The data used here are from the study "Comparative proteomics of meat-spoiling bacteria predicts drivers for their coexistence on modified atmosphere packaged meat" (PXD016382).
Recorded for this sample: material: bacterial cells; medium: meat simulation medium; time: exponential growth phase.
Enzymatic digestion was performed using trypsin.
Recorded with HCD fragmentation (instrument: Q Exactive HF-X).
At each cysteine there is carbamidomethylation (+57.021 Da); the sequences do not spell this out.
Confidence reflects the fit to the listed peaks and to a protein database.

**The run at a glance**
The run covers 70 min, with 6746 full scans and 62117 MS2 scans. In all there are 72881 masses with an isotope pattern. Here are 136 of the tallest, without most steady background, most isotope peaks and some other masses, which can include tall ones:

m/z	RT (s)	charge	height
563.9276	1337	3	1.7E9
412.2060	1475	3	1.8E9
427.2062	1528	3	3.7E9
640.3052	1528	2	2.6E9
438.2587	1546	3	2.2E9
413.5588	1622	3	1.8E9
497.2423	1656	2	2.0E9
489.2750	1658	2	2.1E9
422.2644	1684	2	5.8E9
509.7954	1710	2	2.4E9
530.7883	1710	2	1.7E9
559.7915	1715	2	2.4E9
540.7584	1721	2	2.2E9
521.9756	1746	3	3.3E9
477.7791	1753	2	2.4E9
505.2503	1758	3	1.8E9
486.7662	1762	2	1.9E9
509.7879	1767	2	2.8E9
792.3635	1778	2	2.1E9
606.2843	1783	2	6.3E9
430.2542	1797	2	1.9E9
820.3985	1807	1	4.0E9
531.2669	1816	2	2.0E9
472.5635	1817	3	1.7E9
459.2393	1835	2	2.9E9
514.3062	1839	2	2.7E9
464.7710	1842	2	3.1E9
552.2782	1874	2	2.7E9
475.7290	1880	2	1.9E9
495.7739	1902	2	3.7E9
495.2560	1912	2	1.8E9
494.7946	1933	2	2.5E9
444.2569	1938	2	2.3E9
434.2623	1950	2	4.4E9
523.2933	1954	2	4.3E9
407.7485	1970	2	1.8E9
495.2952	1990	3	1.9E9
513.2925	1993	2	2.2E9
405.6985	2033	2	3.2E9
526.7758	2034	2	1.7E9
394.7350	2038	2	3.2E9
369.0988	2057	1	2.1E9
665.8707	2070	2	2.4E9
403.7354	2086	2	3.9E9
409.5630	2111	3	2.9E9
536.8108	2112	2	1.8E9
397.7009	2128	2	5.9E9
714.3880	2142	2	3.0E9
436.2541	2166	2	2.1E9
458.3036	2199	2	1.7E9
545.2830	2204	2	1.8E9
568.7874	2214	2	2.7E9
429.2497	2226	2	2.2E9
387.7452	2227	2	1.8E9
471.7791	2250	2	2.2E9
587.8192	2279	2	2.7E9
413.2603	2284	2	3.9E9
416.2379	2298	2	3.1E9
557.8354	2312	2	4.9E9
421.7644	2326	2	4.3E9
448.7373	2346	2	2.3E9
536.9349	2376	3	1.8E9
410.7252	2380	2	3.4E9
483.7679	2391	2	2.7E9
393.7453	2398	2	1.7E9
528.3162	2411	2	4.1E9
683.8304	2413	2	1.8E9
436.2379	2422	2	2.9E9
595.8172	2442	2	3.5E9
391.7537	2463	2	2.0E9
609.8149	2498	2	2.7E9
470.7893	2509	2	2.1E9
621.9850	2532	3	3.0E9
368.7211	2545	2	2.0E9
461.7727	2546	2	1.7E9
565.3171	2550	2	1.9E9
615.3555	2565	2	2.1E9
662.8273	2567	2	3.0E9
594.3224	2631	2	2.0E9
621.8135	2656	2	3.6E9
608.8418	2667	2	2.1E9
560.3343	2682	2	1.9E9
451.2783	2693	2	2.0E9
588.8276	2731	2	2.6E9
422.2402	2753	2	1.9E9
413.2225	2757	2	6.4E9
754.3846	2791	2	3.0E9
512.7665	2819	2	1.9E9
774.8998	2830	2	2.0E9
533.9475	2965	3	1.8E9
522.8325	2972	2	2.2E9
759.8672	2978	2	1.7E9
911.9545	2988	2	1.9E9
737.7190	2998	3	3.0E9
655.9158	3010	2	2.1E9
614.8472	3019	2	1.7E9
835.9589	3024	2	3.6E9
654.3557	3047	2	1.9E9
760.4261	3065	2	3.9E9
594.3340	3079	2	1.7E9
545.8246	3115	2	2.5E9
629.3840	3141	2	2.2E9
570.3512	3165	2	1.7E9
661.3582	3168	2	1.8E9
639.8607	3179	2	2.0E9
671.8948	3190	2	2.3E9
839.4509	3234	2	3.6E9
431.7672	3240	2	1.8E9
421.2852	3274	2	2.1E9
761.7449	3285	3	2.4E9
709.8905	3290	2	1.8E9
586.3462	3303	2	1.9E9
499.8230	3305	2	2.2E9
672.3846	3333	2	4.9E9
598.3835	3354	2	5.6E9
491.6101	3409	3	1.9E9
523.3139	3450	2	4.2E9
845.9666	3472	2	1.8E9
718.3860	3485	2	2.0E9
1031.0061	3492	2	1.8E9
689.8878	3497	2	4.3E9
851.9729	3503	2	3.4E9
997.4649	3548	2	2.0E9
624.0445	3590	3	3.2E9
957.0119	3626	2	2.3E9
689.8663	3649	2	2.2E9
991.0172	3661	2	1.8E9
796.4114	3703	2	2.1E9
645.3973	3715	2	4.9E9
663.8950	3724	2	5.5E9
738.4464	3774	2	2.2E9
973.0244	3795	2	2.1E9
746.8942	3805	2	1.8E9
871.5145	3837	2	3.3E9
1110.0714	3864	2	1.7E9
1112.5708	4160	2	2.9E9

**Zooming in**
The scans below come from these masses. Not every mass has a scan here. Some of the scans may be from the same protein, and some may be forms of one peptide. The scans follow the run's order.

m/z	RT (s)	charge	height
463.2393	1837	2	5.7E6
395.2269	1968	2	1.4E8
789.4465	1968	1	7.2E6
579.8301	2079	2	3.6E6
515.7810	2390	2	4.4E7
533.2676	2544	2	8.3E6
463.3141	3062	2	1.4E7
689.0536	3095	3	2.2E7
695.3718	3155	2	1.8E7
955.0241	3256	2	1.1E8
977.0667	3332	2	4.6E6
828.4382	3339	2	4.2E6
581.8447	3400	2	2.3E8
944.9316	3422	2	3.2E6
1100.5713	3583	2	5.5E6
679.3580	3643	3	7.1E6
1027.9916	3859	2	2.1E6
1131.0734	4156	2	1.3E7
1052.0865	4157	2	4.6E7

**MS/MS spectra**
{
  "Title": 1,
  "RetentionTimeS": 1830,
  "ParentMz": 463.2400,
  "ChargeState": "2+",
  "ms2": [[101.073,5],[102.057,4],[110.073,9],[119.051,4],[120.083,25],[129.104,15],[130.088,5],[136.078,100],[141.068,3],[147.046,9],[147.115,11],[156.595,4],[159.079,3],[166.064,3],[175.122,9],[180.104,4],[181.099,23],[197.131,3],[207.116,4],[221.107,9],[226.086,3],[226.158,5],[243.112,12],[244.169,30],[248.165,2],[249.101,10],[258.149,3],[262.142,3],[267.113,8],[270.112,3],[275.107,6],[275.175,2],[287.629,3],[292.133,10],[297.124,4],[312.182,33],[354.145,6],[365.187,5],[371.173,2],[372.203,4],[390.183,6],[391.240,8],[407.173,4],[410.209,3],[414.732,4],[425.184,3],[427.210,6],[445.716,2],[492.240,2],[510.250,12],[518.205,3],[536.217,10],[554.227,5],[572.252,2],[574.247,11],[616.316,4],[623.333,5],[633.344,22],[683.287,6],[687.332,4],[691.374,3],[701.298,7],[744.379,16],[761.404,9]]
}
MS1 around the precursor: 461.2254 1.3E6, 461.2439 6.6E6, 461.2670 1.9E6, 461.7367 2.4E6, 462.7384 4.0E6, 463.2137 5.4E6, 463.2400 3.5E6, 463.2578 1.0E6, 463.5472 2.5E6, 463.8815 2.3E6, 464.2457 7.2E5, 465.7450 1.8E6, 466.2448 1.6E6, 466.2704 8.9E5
Peak labels: 147.12 (y1), 244.17 (y2), 391.24 (y3), 633.34 (y5), 761.40 (y6), 292.13 (b2), 129.10 (y1-H2O), 130.09 (y1-NH3), 226.16 (y2-H2O), 616.32 (y5-NH3), 744.38 (y6-NH3), 275.11 (b2-NH3), 243.11 (internal-QN), 371.17 (internal-QNQ), 390.18 (internal-NQF), 101.07 (immonium Q), 120.08 (immonium F), 136.08 (immonium Y)
What it could be:
1. YQNQFPK via the M+1 peak: high, 99%

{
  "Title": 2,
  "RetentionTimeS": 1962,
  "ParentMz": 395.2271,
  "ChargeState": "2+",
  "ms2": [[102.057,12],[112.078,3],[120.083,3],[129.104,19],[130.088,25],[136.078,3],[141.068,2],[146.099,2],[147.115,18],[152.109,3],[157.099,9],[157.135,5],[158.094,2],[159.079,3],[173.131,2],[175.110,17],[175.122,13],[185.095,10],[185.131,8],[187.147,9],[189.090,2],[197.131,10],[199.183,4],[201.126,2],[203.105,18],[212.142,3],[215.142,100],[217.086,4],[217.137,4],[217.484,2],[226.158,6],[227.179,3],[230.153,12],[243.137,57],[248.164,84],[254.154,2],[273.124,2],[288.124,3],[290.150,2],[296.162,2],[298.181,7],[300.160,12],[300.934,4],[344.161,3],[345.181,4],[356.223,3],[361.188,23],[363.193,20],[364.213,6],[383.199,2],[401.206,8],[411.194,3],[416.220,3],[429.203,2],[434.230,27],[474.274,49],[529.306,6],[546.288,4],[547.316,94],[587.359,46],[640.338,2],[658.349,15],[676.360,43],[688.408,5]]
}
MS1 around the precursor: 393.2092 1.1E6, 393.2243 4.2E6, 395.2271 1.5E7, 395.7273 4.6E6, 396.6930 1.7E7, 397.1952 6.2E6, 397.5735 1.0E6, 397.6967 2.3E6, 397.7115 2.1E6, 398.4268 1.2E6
Peak labels: 147.12 (y1), 248.16 (y2), 363.19 (y3), 434.23 (y4), 547.32 (y5), 676.36 (y6), 243.14 (b2), 356.22 (b3), 129.10 (y1-H2O), 130.09 (y1-NH3), 230.15 (y2-H2O), 345.18 (y3-H2O), 416.22 (y4-H2O), 529.31 (y5-H2O), 658.35 (y6-H2O), 215.14 (a2), 157.14 (internal-LA-CO), 185.13 (internal-LA), 189.09 (internal-DT-CO), 217.09 (internal-DT), 288.12 (internal-ADT), 300.16 (internal-LAD), 401.21 (internal-LADT), 429.20 (internal-ELAD), 102.06 (immonium E)
What it could be:
1. LELADTK: high, 99%
Probably mixed in: TTILADR (2+), giving 175.12 (y1), 203.11 (b2), 290.15 (y2), 361.19 (y3), 474.27 (y4), 587.36 (y5), 688.41 (y6)

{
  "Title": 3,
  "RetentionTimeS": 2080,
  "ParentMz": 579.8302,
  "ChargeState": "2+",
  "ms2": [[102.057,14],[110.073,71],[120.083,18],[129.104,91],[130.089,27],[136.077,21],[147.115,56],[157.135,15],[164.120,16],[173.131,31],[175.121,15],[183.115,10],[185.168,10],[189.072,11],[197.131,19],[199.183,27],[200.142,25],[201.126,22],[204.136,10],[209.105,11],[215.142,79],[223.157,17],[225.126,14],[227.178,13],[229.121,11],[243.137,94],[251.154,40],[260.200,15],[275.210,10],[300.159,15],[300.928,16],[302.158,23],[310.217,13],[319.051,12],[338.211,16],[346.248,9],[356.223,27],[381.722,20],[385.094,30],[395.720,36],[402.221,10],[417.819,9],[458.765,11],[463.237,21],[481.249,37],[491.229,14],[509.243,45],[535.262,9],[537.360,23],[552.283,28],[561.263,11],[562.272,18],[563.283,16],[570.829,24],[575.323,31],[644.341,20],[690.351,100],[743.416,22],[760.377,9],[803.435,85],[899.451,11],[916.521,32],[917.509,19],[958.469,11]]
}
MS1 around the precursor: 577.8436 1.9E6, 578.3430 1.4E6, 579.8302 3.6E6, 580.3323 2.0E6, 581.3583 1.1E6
Peak labels: 147.12 (y1), 275.21 (y2), 346.25 (y3), 575.32 (y6), 690.35 (y7), 803.44 (y8), 402.22 (y8++), 916.52 (y9), 458.77 (y9++), 243.14 (b2), 356.22 (b3), 129.10 (y1-H2O), 130.09 (y1-NH3), 225.13 (b2-H2O), 338.21 (b3-H2O), 102.06 (a1), 215.14 (a2), 570.83 (parent-H2O++)
What it could be:
1. ELILN(deam)GGDAKK: high, 99%

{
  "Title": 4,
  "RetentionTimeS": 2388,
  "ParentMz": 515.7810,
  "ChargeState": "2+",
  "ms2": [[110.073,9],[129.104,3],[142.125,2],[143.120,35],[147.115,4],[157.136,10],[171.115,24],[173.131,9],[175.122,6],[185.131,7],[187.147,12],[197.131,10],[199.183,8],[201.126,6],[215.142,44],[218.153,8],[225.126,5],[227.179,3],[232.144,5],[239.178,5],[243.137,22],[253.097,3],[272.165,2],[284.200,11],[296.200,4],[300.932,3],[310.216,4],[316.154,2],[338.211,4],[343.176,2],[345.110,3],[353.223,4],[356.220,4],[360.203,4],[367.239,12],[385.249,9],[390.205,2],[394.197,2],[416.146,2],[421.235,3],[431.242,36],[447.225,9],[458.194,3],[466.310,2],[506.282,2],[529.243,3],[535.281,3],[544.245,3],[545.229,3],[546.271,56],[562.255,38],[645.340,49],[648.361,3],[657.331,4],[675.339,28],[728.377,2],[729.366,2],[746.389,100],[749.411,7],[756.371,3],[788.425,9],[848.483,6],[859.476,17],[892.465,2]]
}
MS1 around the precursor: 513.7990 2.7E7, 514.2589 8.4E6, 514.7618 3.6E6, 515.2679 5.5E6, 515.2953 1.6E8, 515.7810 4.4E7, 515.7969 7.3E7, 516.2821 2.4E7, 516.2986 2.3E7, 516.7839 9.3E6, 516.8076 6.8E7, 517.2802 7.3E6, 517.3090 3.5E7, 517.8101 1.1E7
Relative to scan 3, the neutral mass is about 128.10 Da lighter. The peaks in common include that scan's b2, b3 and y1. Moved by the same mass: scan 3's y3 to 218.15 (y2 here), y6 to 447.23 (y5 here), y7 to 562.26 (y6 here), y8 to 675.34 (y7 here), y9 to 788.43 (y8 here).
Peak labels: 147.12 (y1), 218.15 (y2), 390.21 (y4), 447.23 (y5), 562.26 (y6), 675.34 (y7), 788.43 (y8), 243.14 (b2), 356.22 (b3), 129.10 (y1-H2O), 201.13 (y2-NH3), 316.15 (y3-NH3), 544.25 (y6-H2O), 545.23 (y6-NH3), 657.33 (y7-H2O), 225.13 (b2-H2O), 338.21 (b3-H2O), 215.14 (a2), 345.11 (internal-N(deam)GGD)
What it could be:
1. ELILN(deam)GGDAK: high, 99%

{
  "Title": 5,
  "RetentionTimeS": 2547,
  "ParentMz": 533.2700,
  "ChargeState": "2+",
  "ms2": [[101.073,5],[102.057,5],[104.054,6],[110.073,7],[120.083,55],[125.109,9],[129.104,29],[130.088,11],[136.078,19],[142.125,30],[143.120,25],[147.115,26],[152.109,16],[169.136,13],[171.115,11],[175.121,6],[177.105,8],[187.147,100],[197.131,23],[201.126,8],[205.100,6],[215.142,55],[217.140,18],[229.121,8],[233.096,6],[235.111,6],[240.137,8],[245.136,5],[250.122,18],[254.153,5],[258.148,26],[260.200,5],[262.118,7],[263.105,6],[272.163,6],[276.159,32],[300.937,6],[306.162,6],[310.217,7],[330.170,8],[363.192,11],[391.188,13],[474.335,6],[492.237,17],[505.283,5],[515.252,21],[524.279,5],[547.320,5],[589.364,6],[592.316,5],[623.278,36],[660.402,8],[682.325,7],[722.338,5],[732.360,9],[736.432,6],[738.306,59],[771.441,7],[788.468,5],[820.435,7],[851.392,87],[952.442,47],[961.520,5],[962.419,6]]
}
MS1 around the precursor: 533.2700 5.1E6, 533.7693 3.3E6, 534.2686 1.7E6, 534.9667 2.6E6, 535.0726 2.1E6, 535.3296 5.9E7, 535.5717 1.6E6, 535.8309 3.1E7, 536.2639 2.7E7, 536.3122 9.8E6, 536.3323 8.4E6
Peak labels: 147.12 (y1), 276.16 (y2), 391.19 (y3), 492.24 (y4), 623.28 (y5), 738.31 (y6), 851.39 (y7), 952.44 (y8), 215.14 (b2), 129.10 (y1-H2O), 130.09 (y1-NH3), 258.15 (y2-H2O), 197.13 (b2-H2O), 310.22 (b3-H2O), 187.15 (a2), 201.13 (internal-LD-CO), 229.12 (internal-LD), 330.17 (internal-TLD), 102.06 (immonium E), 104.05 (immonium M)
What it could be:
1. LTLDMTDEK: high, 99%

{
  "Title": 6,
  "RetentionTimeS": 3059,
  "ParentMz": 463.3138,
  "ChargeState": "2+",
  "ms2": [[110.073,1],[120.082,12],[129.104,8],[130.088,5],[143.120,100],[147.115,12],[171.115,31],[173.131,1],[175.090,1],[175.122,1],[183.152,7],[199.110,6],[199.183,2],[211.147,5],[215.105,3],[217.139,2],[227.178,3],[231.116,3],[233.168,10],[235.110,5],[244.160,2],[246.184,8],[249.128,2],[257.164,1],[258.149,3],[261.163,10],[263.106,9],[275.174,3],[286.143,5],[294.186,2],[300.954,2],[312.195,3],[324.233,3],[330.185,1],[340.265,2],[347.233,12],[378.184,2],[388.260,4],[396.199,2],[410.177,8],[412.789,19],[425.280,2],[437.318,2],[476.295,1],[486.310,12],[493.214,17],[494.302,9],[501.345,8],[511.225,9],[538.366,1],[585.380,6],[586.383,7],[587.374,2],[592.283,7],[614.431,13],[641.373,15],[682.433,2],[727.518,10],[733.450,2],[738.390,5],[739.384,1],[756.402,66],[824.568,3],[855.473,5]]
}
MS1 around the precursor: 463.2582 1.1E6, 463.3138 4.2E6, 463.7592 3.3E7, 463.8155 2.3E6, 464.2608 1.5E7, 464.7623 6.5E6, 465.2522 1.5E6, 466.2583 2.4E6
Peak labels: 147.12 (y1), 275.17 (y2), 388.26 (y3), 501.35 (y4), 614.43 (y5), 727.52 (y6), 824.57 (y7), 412.79 (y7++), 199.11 (b2), 312.20 (b3), 425.28 (b4), 538.37 (b5), 129.10 (y1-H2O), 130.09 (y1-NH3), 257.16 (y2-H2O), 258.15 (y2-NH3), 294.19 (b3-H2O), 171.12 (a2), 324.23 (internal-PLL), 340.27 (internal-LLL), 437.32 (internal-PLLL)
What it could be:
1. TPLLLLQK: high, 99%
Probably mixed in: AVDFFTVK (2+), giving 246.18 (y2), 286.14 (b3), 347.23 (y3), 494.30 (y4), 641.37 (y5), 756.40 (y6), 855.47 (y7)

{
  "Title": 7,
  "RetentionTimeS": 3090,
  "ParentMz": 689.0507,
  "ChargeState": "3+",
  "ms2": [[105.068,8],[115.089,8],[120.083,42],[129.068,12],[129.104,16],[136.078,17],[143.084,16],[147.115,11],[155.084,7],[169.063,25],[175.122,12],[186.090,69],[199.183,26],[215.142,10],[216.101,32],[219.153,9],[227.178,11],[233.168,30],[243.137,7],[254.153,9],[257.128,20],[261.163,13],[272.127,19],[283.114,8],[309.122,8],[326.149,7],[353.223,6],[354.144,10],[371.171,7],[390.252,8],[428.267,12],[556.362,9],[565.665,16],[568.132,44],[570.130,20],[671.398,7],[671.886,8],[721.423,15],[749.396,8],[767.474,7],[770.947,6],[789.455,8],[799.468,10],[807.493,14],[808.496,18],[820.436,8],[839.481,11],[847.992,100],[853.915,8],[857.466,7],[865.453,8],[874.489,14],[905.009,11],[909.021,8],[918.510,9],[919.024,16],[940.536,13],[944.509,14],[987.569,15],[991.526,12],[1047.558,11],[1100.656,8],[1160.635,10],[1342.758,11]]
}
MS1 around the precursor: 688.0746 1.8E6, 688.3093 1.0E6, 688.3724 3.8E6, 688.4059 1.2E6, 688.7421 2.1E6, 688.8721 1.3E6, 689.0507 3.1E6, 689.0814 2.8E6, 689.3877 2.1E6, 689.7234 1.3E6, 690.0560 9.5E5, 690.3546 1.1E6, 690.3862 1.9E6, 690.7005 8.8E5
Peak labels: 175.12 (y1), 390.25 (y3), 874.49 (y7), 987.57 (y8), 1100.66 (y9), 1342.76 (y11), 671.89 (y11++), 721.42 (y12++), 770.95 (y13++), 799.47 (y14++), 847.99 (y15++), 905.01 (y16++), 940.54 (y17++), 186.09 (b2), 257.13 (b3), 371.17 (b4), 857.47 (y7-NH3), 839.48 (y15-NH3++), 169.06 (b2-NH3), 354.14 (b4-NH3), 254.15 (internal-PGV), 353.22 (internal-PGVV)
What it could be:
1. GQANPGVVNQLLNQELSKR: high, 99%

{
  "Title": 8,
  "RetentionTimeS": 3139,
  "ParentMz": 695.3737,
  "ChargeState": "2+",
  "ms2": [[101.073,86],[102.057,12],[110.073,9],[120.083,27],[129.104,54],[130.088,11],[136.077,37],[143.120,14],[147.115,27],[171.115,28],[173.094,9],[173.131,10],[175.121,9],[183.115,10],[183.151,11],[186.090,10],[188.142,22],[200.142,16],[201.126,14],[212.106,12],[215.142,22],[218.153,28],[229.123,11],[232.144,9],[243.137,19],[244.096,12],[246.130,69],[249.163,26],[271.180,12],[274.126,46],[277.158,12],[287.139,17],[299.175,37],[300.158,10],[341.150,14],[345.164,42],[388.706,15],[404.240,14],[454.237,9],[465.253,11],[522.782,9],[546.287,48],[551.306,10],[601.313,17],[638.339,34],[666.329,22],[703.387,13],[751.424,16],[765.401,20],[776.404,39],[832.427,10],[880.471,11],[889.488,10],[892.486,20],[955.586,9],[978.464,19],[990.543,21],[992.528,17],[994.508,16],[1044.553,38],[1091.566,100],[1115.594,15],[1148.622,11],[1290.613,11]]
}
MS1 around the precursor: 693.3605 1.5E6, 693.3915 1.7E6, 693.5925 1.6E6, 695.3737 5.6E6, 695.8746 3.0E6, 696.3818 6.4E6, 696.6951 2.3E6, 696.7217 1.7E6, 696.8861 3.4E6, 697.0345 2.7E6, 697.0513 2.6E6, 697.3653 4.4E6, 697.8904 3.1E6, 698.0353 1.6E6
Peak labels: 147.12 (y1), 218.15 (y2), 551.31 (y4), 638.34 (y5), 751.42 (y6), 880.47 (y7), 994.51 (y8), 1091.57 (y9), 546.29 (y9++), 171.12 (b2), 299.18 (b3), 129.10 (y1-H2O), 130.09 (y1-NH3), 200.14 (y2-H2O), 201.13 (y2-NH3), 601.31 (y10-H2O++), 143.12 (a2), 271.18 (a3), 341.15 (internal-PNE), 454.24 (internal-PNEI), 101.07 (immonium Q), 102.06 (immonium E), 120.08 (immonium F)
What it could be:
1. LGQPNEISFWAK: high, 99%

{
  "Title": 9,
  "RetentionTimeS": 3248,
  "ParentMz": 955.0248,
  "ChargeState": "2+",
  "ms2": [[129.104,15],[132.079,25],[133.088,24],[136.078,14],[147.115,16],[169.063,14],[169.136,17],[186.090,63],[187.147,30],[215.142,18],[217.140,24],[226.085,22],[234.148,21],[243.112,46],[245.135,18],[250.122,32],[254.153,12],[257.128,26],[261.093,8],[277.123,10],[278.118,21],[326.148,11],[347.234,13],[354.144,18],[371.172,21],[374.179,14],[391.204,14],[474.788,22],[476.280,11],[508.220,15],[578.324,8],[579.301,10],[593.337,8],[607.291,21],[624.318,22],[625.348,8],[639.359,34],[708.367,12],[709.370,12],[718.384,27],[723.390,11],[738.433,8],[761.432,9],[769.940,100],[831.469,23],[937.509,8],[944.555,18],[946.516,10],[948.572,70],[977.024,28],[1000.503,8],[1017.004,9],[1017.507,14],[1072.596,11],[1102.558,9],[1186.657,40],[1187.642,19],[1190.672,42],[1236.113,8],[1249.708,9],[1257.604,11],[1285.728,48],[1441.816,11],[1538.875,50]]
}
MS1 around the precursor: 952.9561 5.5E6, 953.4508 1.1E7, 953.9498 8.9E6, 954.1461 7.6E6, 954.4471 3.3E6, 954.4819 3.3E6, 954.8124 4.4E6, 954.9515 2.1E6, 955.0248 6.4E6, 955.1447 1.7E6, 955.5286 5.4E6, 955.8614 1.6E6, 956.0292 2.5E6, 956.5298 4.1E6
Compared with scan 7, the neutral mass is about 156.10 Da lighter. The peaks in common include that scan's b2, b3 and b4. Moved by the same mass, divided by the ion's charge: scan 7's y7 to 718.38 (y6 here), y8 to 831.47 (y7 here), y9 to 944.56 (y8 here), y11 to 1186.66 (y10 here), y15++ to 769.94 (y14++ here).
Peak labels: 147.12 (y1), 234.15 (y2), 347.23 (y3), 476.28 (y4), 718.38 (y6), 831.47 (y7), 944.56 (y8), 1186.66 (y10), 1285.73 (y11), 1441.82 (y13), 1538.88 (y14), 769.94 (y14++), 186.09 (b2), 257.13 (b3), 371.17 (b4), 624.32 (b7), 723.39 (b8), 129.10 (y1-H2O), 761.43 (y14-NH3++), 169.06 (b2-NH3), 354.14 (b4-NH3), 508.22 (b6-NH3), 607.29 (b7-NH3), 946.52 (parent-NH3++), 243.11 (internal-NQ), 254.15 (internal-PGV)
What it could be:
1. GQANPGVVNQLLNQELSK: high, 99%

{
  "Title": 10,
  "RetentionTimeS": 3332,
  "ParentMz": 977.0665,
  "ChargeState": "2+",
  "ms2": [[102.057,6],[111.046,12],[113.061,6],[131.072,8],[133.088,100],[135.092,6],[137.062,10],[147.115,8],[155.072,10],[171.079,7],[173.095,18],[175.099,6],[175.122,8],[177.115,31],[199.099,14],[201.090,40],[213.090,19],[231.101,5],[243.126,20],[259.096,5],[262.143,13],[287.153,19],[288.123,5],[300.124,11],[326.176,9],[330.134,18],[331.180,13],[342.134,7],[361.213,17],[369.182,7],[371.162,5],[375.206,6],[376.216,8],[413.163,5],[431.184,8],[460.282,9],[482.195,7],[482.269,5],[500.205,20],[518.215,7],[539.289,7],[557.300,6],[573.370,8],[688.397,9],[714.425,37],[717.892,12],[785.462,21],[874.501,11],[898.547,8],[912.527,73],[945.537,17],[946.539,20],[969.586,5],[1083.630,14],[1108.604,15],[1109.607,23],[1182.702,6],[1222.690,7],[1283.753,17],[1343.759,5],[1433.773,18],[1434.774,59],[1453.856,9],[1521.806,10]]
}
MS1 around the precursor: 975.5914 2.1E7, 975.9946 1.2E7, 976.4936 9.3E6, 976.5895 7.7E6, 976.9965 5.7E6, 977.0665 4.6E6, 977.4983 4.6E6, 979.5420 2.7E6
Peak labels: 147.12 (y1), 714.43 (y7), 785.46 (y8), 898.55 (y9), 969.59 (y10), 1083.63 (y11), 1182.70 (y12), 1283.75 (y13), 1453.86 (y15), 557.30 (b6), 369.18 (b4-H2O), 482.27 (b5-H2O), 539.29 (b6-H2O), 1222.69 (b13-NH3), 102.06 (a1)
What it could be:
1. EVASLGITVNAIAPGAIQTK: high, 98%
Probably mixed in: AEETSPDLYASVDLVVDK (2+), giving 201.09 (b2), 262.14 (y2), 330.13 (b3), 361.21 (y3), 431.18 (b4), 460.28 (y4), 518.22 (b5), 573.37 (y5), 688.40 (y6), 874.50 (y8), 945.54 (y9), 1108.60 (y10), 1433.77 (y13)

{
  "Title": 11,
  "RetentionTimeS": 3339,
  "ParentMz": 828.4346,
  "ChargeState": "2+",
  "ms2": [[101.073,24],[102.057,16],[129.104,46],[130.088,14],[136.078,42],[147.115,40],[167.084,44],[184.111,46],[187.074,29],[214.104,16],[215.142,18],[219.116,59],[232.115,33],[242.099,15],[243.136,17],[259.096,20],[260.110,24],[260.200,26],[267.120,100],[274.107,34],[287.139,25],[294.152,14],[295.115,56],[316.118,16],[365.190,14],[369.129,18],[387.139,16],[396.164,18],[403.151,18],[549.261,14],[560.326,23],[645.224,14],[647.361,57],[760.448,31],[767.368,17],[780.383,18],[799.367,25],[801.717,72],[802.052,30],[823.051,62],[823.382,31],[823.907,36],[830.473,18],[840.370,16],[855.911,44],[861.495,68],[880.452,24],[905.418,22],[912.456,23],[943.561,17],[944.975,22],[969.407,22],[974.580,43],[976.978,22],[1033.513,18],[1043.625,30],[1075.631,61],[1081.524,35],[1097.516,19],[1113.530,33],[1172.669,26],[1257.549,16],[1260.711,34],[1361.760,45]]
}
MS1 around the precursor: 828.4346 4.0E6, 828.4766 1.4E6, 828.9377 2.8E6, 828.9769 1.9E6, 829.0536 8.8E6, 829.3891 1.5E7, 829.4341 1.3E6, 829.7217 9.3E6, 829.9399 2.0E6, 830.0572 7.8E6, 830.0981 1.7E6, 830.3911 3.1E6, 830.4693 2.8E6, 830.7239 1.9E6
Peak labels: 147.12 (y1), 260.20 (y2), 560.33 (y5), 647.36 (y6), 760.45 (y7), 861.50 (y8), 974.58 (y9), 1075.63 (y10), 1260.71 (y12), 1361.76 (y13), 295.12 (b2), 396.16 (b3), 129.10 (y1-H2O), 130.09 (y1-NH3), 267.12 (a2), 287.14 (internal-TGQ), 101.07 (immonium Q), 136.08 (immonium Y)
What it could be:
1. YMTGQTLTISGGWLK: high, 99%

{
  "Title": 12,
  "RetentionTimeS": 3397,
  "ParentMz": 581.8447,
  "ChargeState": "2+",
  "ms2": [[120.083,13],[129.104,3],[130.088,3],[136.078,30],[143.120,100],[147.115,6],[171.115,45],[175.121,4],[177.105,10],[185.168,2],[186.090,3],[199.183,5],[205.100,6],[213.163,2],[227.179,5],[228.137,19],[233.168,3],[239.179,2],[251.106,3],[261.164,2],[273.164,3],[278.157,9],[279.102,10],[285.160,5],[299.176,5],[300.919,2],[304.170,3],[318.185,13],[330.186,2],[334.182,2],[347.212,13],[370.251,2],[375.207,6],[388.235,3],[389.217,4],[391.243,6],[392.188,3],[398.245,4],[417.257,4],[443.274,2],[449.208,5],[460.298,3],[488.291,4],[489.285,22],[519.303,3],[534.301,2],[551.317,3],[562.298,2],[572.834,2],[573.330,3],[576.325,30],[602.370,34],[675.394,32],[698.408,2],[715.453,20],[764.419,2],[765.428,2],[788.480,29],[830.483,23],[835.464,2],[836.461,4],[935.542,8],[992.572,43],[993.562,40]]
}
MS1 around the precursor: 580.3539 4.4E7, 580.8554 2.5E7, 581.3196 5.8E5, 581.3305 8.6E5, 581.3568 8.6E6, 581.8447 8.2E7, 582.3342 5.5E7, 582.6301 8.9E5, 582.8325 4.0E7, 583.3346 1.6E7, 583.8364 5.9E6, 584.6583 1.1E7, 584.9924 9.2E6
Peak labels: 147.12 (y1), 278.16 (y2), 391.24 (y3), 519.30 (y4), 576.33 (y5), 675.39 (y6), 788.48 (y7), 935.54 (y8), 992.57 (y9), 171.12 (b2), 228.14 (b3), 375.21 (b4), 488.29 (b5), 129.10 (y1-H2O), 130.09 (y1-NH3), 143.12 (a2), 347.21 (a4), 460.30 (a5), 572.83 (parent-H2O++), 573.33 (parent-NH3++), 177.11 (internal-GF-CO), 185.17 (internal-LV-CO), 186.09 (internal-GQ), 205.10 (internal-GF), 213.16 (internal-LV), 233.17 (internal-FL-CO), 261.16 (internal-FL), 285.16 (internal-VGQ), 299.18 (internal-GQI), 304.17 (internal-VGF), 318.19 (internal-GFL), 398.25 (internal-LVGQ), 417.26 (internal-VGFL), 120.08 (immonium F)
What it could be:
1. AVGFLVGQIMK: high, 99%
Probably mixed in: GIYDILTNVR (2+), giving 175.12 (y1), 334.18 (b3), 388.24 (y3), 449.21 (b4), 489.29 (y4), 562.30 (b5), 602.37 (y5), 715.45 (y6), 830.48 (y7)

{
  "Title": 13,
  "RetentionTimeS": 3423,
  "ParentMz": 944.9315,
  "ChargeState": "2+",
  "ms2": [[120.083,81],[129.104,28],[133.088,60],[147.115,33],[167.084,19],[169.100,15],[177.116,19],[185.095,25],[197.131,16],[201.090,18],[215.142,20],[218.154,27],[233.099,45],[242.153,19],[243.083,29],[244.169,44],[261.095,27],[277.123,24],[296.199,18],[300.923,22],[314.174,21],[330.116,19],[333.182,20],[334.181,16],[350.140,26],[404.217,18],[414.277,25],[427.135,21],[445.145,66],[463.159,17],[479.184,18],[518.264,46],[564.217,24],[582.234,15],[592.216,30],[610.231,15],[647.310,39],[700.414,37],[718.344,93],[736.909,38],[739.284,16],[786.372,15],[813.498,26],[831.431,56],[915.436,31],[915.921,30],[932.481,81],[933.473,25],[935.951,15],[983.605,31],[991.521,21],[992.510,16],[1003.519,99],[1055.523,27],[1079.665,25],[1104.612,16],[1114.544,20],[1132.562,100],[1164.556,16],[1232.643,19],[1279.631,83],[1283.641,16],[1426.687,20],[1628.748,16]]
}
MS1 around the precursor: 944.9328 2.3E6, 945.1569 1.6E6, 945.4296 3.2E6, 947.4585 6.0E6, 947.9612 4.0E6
Peak labels: 147.12 (y1), 218.15 (y2), 333.18 (y3), 404.22 (y4), 518.26 (y5), 647.31 (y6), 718.34 (y7), 831.43 (y8), 932.48 (y9), 1003.52 (y10), 1132.56 (y11), 1279.63 (y12), 1426.69 (y13), 1628.75 (y15), 261.10 (b2), 463.16 (b4), 610.23 (b5), 129.10 (y1-H2O), 1114.54 (y11-H2O), 243.08 (b2-H2O), 330.12 (b3-H2O), 445.15 (b4-H2O), 592.22 (b5-H2O), 739.28 (b6-H2O), 233.10 (a2), 582.23 (a5), 197.13 (internal-TL-H2O), 201.09 (internal-EA), 215.14 (internal-TL), 277.12 (internal-FE), 314.17 (internal-LAE), 350.14 (internal-SDF), 120.08 (immonium F)
What it could be:
1. EMSDFFEATLAENADAK: high, 99%

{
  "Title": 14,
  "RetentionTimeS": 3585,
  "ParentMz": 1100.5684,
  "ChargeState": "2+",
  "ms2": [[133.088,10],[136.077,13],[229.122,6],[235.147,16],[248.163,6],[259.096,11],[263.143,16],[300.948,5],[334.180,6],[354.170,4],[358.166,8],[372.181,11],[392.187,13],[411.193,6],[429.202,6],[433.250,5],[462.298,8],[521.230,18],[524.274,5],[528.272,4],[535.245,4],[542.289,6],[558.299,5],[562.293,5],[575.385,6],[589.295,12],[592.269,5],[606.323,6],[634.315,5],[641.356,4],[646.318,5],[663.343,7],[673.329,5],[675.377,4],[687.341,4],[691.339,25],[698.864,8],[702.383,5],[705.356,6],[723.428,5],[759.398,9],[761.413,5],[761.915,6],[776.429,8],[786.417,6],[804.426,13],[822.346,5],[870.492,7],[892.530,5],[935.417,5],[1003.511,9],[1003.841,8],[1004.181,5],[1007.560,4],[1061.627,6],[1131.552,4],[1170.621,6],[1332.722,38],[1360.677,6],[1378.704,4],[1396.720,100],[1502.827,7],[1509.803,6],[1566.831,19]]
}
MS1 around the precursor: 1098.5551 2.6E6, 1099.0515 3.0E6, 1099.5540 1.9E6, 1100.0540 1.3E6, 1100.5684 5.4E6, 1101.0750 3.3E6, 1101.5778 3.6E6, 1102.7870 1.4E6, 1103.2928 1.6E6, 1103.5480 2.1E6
Peak labels: 248.16 (y2), 462.30 (y4), 575.39 (y5), 892.53 (y8), 1007.56 (y9), 1170.62 (y10), 1396.72 (y12), 698.86 (y12++), 1509.80 (y13), 1566.83 (y14), 263.14 (b2), 392.19 (b3), 521.23 (b4), 634.32 (b5), 691.34 (b6), 804.43 (b7), 1332.72 (y12-CH4SO), 1378.70 (y12-H2O), 1502.83 (y14-CH4SO), 673.33 (b6-H2O), 786.42 (b7-H2O), 235.15 (a2), 606.32 (a5), 663.34 (a6), 776.43 (a7), 229.12 (internal-VE), 259.10 (internal-EE), 354.17 (internal-EEL-H2O), 358.17 (internal-VEE), 372.18 (internal-EEL), 429.20 (internal-EELG), 136.08 (immonium Y)
What it could be:
1. YVEELGLPEYDAM(ox)VLTLTK: fairly high, 90%

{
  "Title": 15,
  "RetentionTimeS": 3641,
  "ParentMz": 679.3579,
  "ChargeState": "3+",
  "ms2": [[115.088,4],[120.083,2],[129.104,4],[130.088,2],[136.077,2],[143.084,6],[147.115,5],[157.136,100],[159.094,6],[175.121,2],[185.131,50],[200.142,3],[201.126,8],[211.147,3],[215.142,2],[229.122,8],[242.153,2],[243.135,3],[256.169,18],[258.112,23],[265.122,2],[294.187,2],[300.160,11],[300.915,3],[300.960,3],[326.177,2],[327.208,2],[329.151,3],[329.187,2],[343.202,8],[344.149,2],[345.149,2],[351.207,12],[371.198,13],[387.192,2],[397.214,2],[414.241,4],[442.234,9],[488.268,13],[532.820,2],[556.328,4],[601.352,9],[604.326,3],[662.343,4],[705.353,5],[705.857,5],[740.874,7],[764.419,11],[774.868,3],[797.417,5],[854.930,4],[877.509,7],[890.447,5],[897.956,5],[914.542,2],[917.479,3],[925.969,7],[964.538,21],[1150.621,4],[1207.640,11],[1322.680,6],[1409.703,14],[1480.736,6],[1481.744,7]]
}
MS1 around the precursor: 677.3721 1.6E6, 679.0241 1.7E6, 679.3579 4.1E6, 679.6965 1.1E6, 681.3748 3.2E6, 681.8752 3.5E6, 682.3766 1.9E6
Peak labels: 147.12 (y1), 294.19 (y2), 351.21 (y3), 488.27 (y4), 601.35 (y5), 764.42 (y6), 877.51 (y7), 964.54 (y8), 1150.62 (y9), 1207.64 (y10), 604.33 (y10++), 1322.68 (y11), 1409.70 (y12), 705.35 (y12++), 1480.74 (y13), 740.87 (y13++), 797.42 (y14++), 854.93 (y15++), 890.45 (y16++), 925.97 (y17++), 185.13 (b2), 256.17 (b3), 327.21 (b4), 442.23 (b5), 129.10 (y1-H2O), 130.09 (y1-NH3), 157.14 (a2), 414.24 (a5), 115.09 (internal-AA-CO), 143.08 (internal-AA), 201.13 (internal-SL), 229.12 (internal-DL), 258.11 (internal-AAD), 300.16 (internal-ADL), 371.20 (internal-IAAD), 387.19 (internal-DLAS), 120.08 (immonium F), 136.08 (immonium Y), 159.09 (immonium W), 705.86 (y12++ isotope), 1481.74 (y13 isotope)
What it could be:
1. AIAADLASDGWSLYLHGFK via the M+1 peak: high, 99%

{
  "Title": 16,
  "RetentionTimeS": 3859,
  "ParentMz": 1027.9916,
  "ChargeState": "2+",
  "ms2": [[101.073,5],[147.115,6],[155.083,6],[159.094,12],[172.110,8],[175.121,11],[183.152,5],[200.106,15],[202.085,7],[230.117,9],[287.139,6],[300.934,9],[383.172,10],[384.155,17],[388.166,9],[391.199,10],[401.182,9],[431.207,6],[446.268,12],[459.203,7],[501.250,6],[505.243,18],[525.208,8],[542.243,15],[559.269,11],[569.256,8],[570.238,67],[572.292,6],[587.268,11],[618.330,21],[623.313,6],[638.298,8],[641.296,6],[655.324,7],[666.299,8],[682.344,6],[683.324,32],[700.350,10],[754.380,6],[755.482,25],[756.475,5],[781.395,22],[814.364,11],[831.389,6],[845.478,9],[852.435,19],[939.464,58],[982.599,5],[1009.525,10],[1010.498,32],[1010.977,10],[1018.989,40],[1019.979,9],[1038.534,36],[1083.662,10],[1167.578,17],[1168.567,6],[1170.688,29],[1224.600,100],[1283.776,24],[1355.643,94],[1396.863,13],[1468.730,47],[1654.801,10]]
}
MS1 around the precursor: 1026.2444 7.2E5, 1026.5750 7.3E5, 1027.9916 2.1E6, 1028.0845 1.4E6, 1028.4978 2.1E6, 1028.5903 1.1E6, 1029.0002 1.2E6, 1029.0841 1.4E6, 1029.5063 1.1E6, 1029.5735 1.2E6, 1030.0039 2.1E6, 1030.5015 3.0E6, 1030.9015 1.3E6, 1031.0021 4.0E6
Peak labels: 175.12 (y1), 391.20 (y3), 505.24 (y4), 618.33 (y5), 781.40 (y6), 852.44 (y7), 939.46 (y8), 1038.53 (y9), 1167.58 (y10), 1224.60 (y11), 1355.64 (y12), 1468.73 (y13), 1654.80 (y14), 200.11 (b2), 287.14 (b3), 401.18 (b4), 587.27 (b5), 700.35 (b6), 831.39 (b7), 383.17 (b4-H2O), 384.16 (b4-NH3), 569.26 (b5-H2O), 570.24 (b5-NH3), 682.34 (b6-H2O), 683.32 (b6-NH3), 814.36 (b7-NH3), 101.07 (a1), 172.11 (a2), 559.27 (a5), 1018.99 (parent-H2O++), 202.09 (internal-SN), 388.17 (internal-SNW), 459.20 (internal-ASNW), 501.25 (internal-SNWL), 159.09 (immonium W)
What it could be:
1. QASNWLMGEVSAYLNSER: fairly high, 90%

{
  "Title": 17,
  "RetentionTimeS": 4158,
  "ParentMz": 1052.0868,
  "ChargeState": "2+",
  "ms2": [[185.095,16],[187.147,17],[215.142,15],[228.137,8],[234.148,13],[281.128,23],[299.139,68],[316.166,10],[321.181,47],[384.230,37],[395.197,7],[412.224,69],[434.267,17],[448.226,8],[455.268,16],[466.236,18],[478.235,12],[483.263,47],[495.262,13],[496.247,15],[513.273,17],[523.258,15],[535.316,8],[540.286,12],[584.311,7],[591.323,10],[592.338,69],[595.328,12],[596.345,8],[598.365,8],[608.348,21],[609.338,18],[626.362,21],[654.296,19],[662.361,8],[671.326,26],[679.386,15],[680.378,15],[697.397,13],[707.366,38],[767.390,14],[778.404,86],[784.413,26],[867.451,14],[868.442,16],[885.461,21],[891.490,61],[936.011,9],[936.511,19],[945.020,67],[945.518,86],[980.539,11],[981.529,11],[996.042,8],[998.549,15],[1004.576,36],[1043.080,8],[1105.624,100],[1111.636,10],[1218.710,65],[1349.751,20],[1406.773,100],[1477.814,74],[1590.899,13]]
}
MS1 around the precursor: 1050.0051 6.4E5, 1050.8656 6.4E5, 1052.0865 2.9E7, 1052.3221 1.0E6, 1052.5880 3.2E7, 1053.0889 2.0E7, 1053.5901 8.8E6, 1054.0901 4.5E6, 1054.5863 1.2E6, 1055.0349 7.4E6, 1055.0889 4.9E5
Peak labels: 234.15 (y2), 321.18 (y3), 434.27 (y4), 535.32 (y5), 592.34 (y6), 707.37 (y7), 778.40 (y8), 891.49 (y9), 1004.58 (y10), 1105.62 (y11), 1218.71 (y12), 1349.75 (y13), 1406.77 (y14), 1477.81 (y15), 1590.90 (y16), 945.02 (y19++), 215.14 (b2), 513.27 (b5), 626.36 (b6), 697.40 (b7), 885.46 (b9), 998.55 (b10), 936.01 (y19-H2O++), 936.51 (y19-NH3++), 495.26 (b5-H2O), 496.25 (b5-NH3), 608.35 (b6-H2O), 609.34 (b6-NH3), 679.39 (b7-H2O), 867.45 (b9-H2O), 868.44 (b9-NH3), 980.54 (b10-H2O), 981.53 (b10-NH3), 187.15 (a2), 598.37 (a6), 1043.08 (parent-H2O++), 185.10 (internal-PS), 228.14 (internal-NL), 281.13 (internal-PSN-H2O), 299.14 (internal-PSN), 412.22 (internal-PSNL), 483.26 (internal-PSNLA), 540.29 (internal-PSNLAG), 945.52 (y19++ isotope)
What it could be:
1. LTPSNLAGMITLIADGTISSK: high, 99%

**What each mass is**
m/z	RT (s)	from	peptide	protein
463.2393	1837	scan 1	YQNQFPK via the M+1 peak	3-oxoacyl-ACP reductase (A0A7Z8CWL8)
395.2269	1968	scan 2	LELADTK	gatB
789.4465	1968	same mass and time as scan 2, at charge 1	LELADTK	gatB
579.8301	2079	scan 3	ELILN(deam)GGDAKK	gatB
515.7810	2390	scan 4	ELILN(deam)GGDAK	gatB
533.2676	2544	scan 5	LTLDMTDEK	3-oxoacyl-ACP reductase (A0A7Z8CWL8)
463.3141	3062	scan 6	TPLLLLQK	3-oxoacyl-ACP reductase (A0A7Z8CWL8)
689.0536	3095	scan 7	GQANPGVVNQLLNQELSKR	gatB
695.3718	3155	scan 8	LGQPNEISFWAK	3-oxoacyl-ACP reductase (A0A7Z8CWL8)
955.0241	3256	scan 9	GQANPGVVNQLLNQELSK	gatB
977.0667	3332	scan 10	EVASLGITVNAIAPGAIQTK	3-oxoacyl-ACP reductase (A0A7Z8CWL8)
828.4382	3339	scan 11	YMTGQTLTISGGWLK	3-oxoacyl-ACP reductase (A0A7Z8CWL8)
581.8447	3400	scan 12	AVGFLVGQIMK	gatB
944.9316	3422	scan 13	EMSDFFEATLAENADAK	gatB
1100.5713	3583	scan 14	YVEELGLPEYDAM(ox)VLTLTK	gatB
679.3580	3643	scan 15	AIAADLASDGWSLYLHGFK via the M+1 peak	3-oxoacyl-ACP reductase (A0A7Z8CWL8)
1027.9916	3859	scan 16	QASNWLMGEVSAYLNSER	gatB
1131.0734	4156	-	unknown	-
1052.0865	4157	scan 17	LTPSNLAGMITLIADGTISSK	gatB

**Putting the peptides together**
- Scans 1, 5, 6, 8, 10, 11 and 15: 7 peptides of 3-oxoacyl-ACP reductase (CKN69_12485, A0A7Z8CWL8). These scans cover residues 16-34, 46-52, 58-66, 111-118, 166-185, 207-218 and 227-241 of its 241 residues.
- Scans 2, 3, 4, 7, 9, 12, 13, 14, 16 and 17: 10 peptides of Aspartyl/glutamyl-tRNA(Asn/Gln) amidotransferase subunit B (gatB, A0A2R7ZYQ8). These scans cover residues 304-385, 393-403, 444-454 and 458-476 of its 476 residues.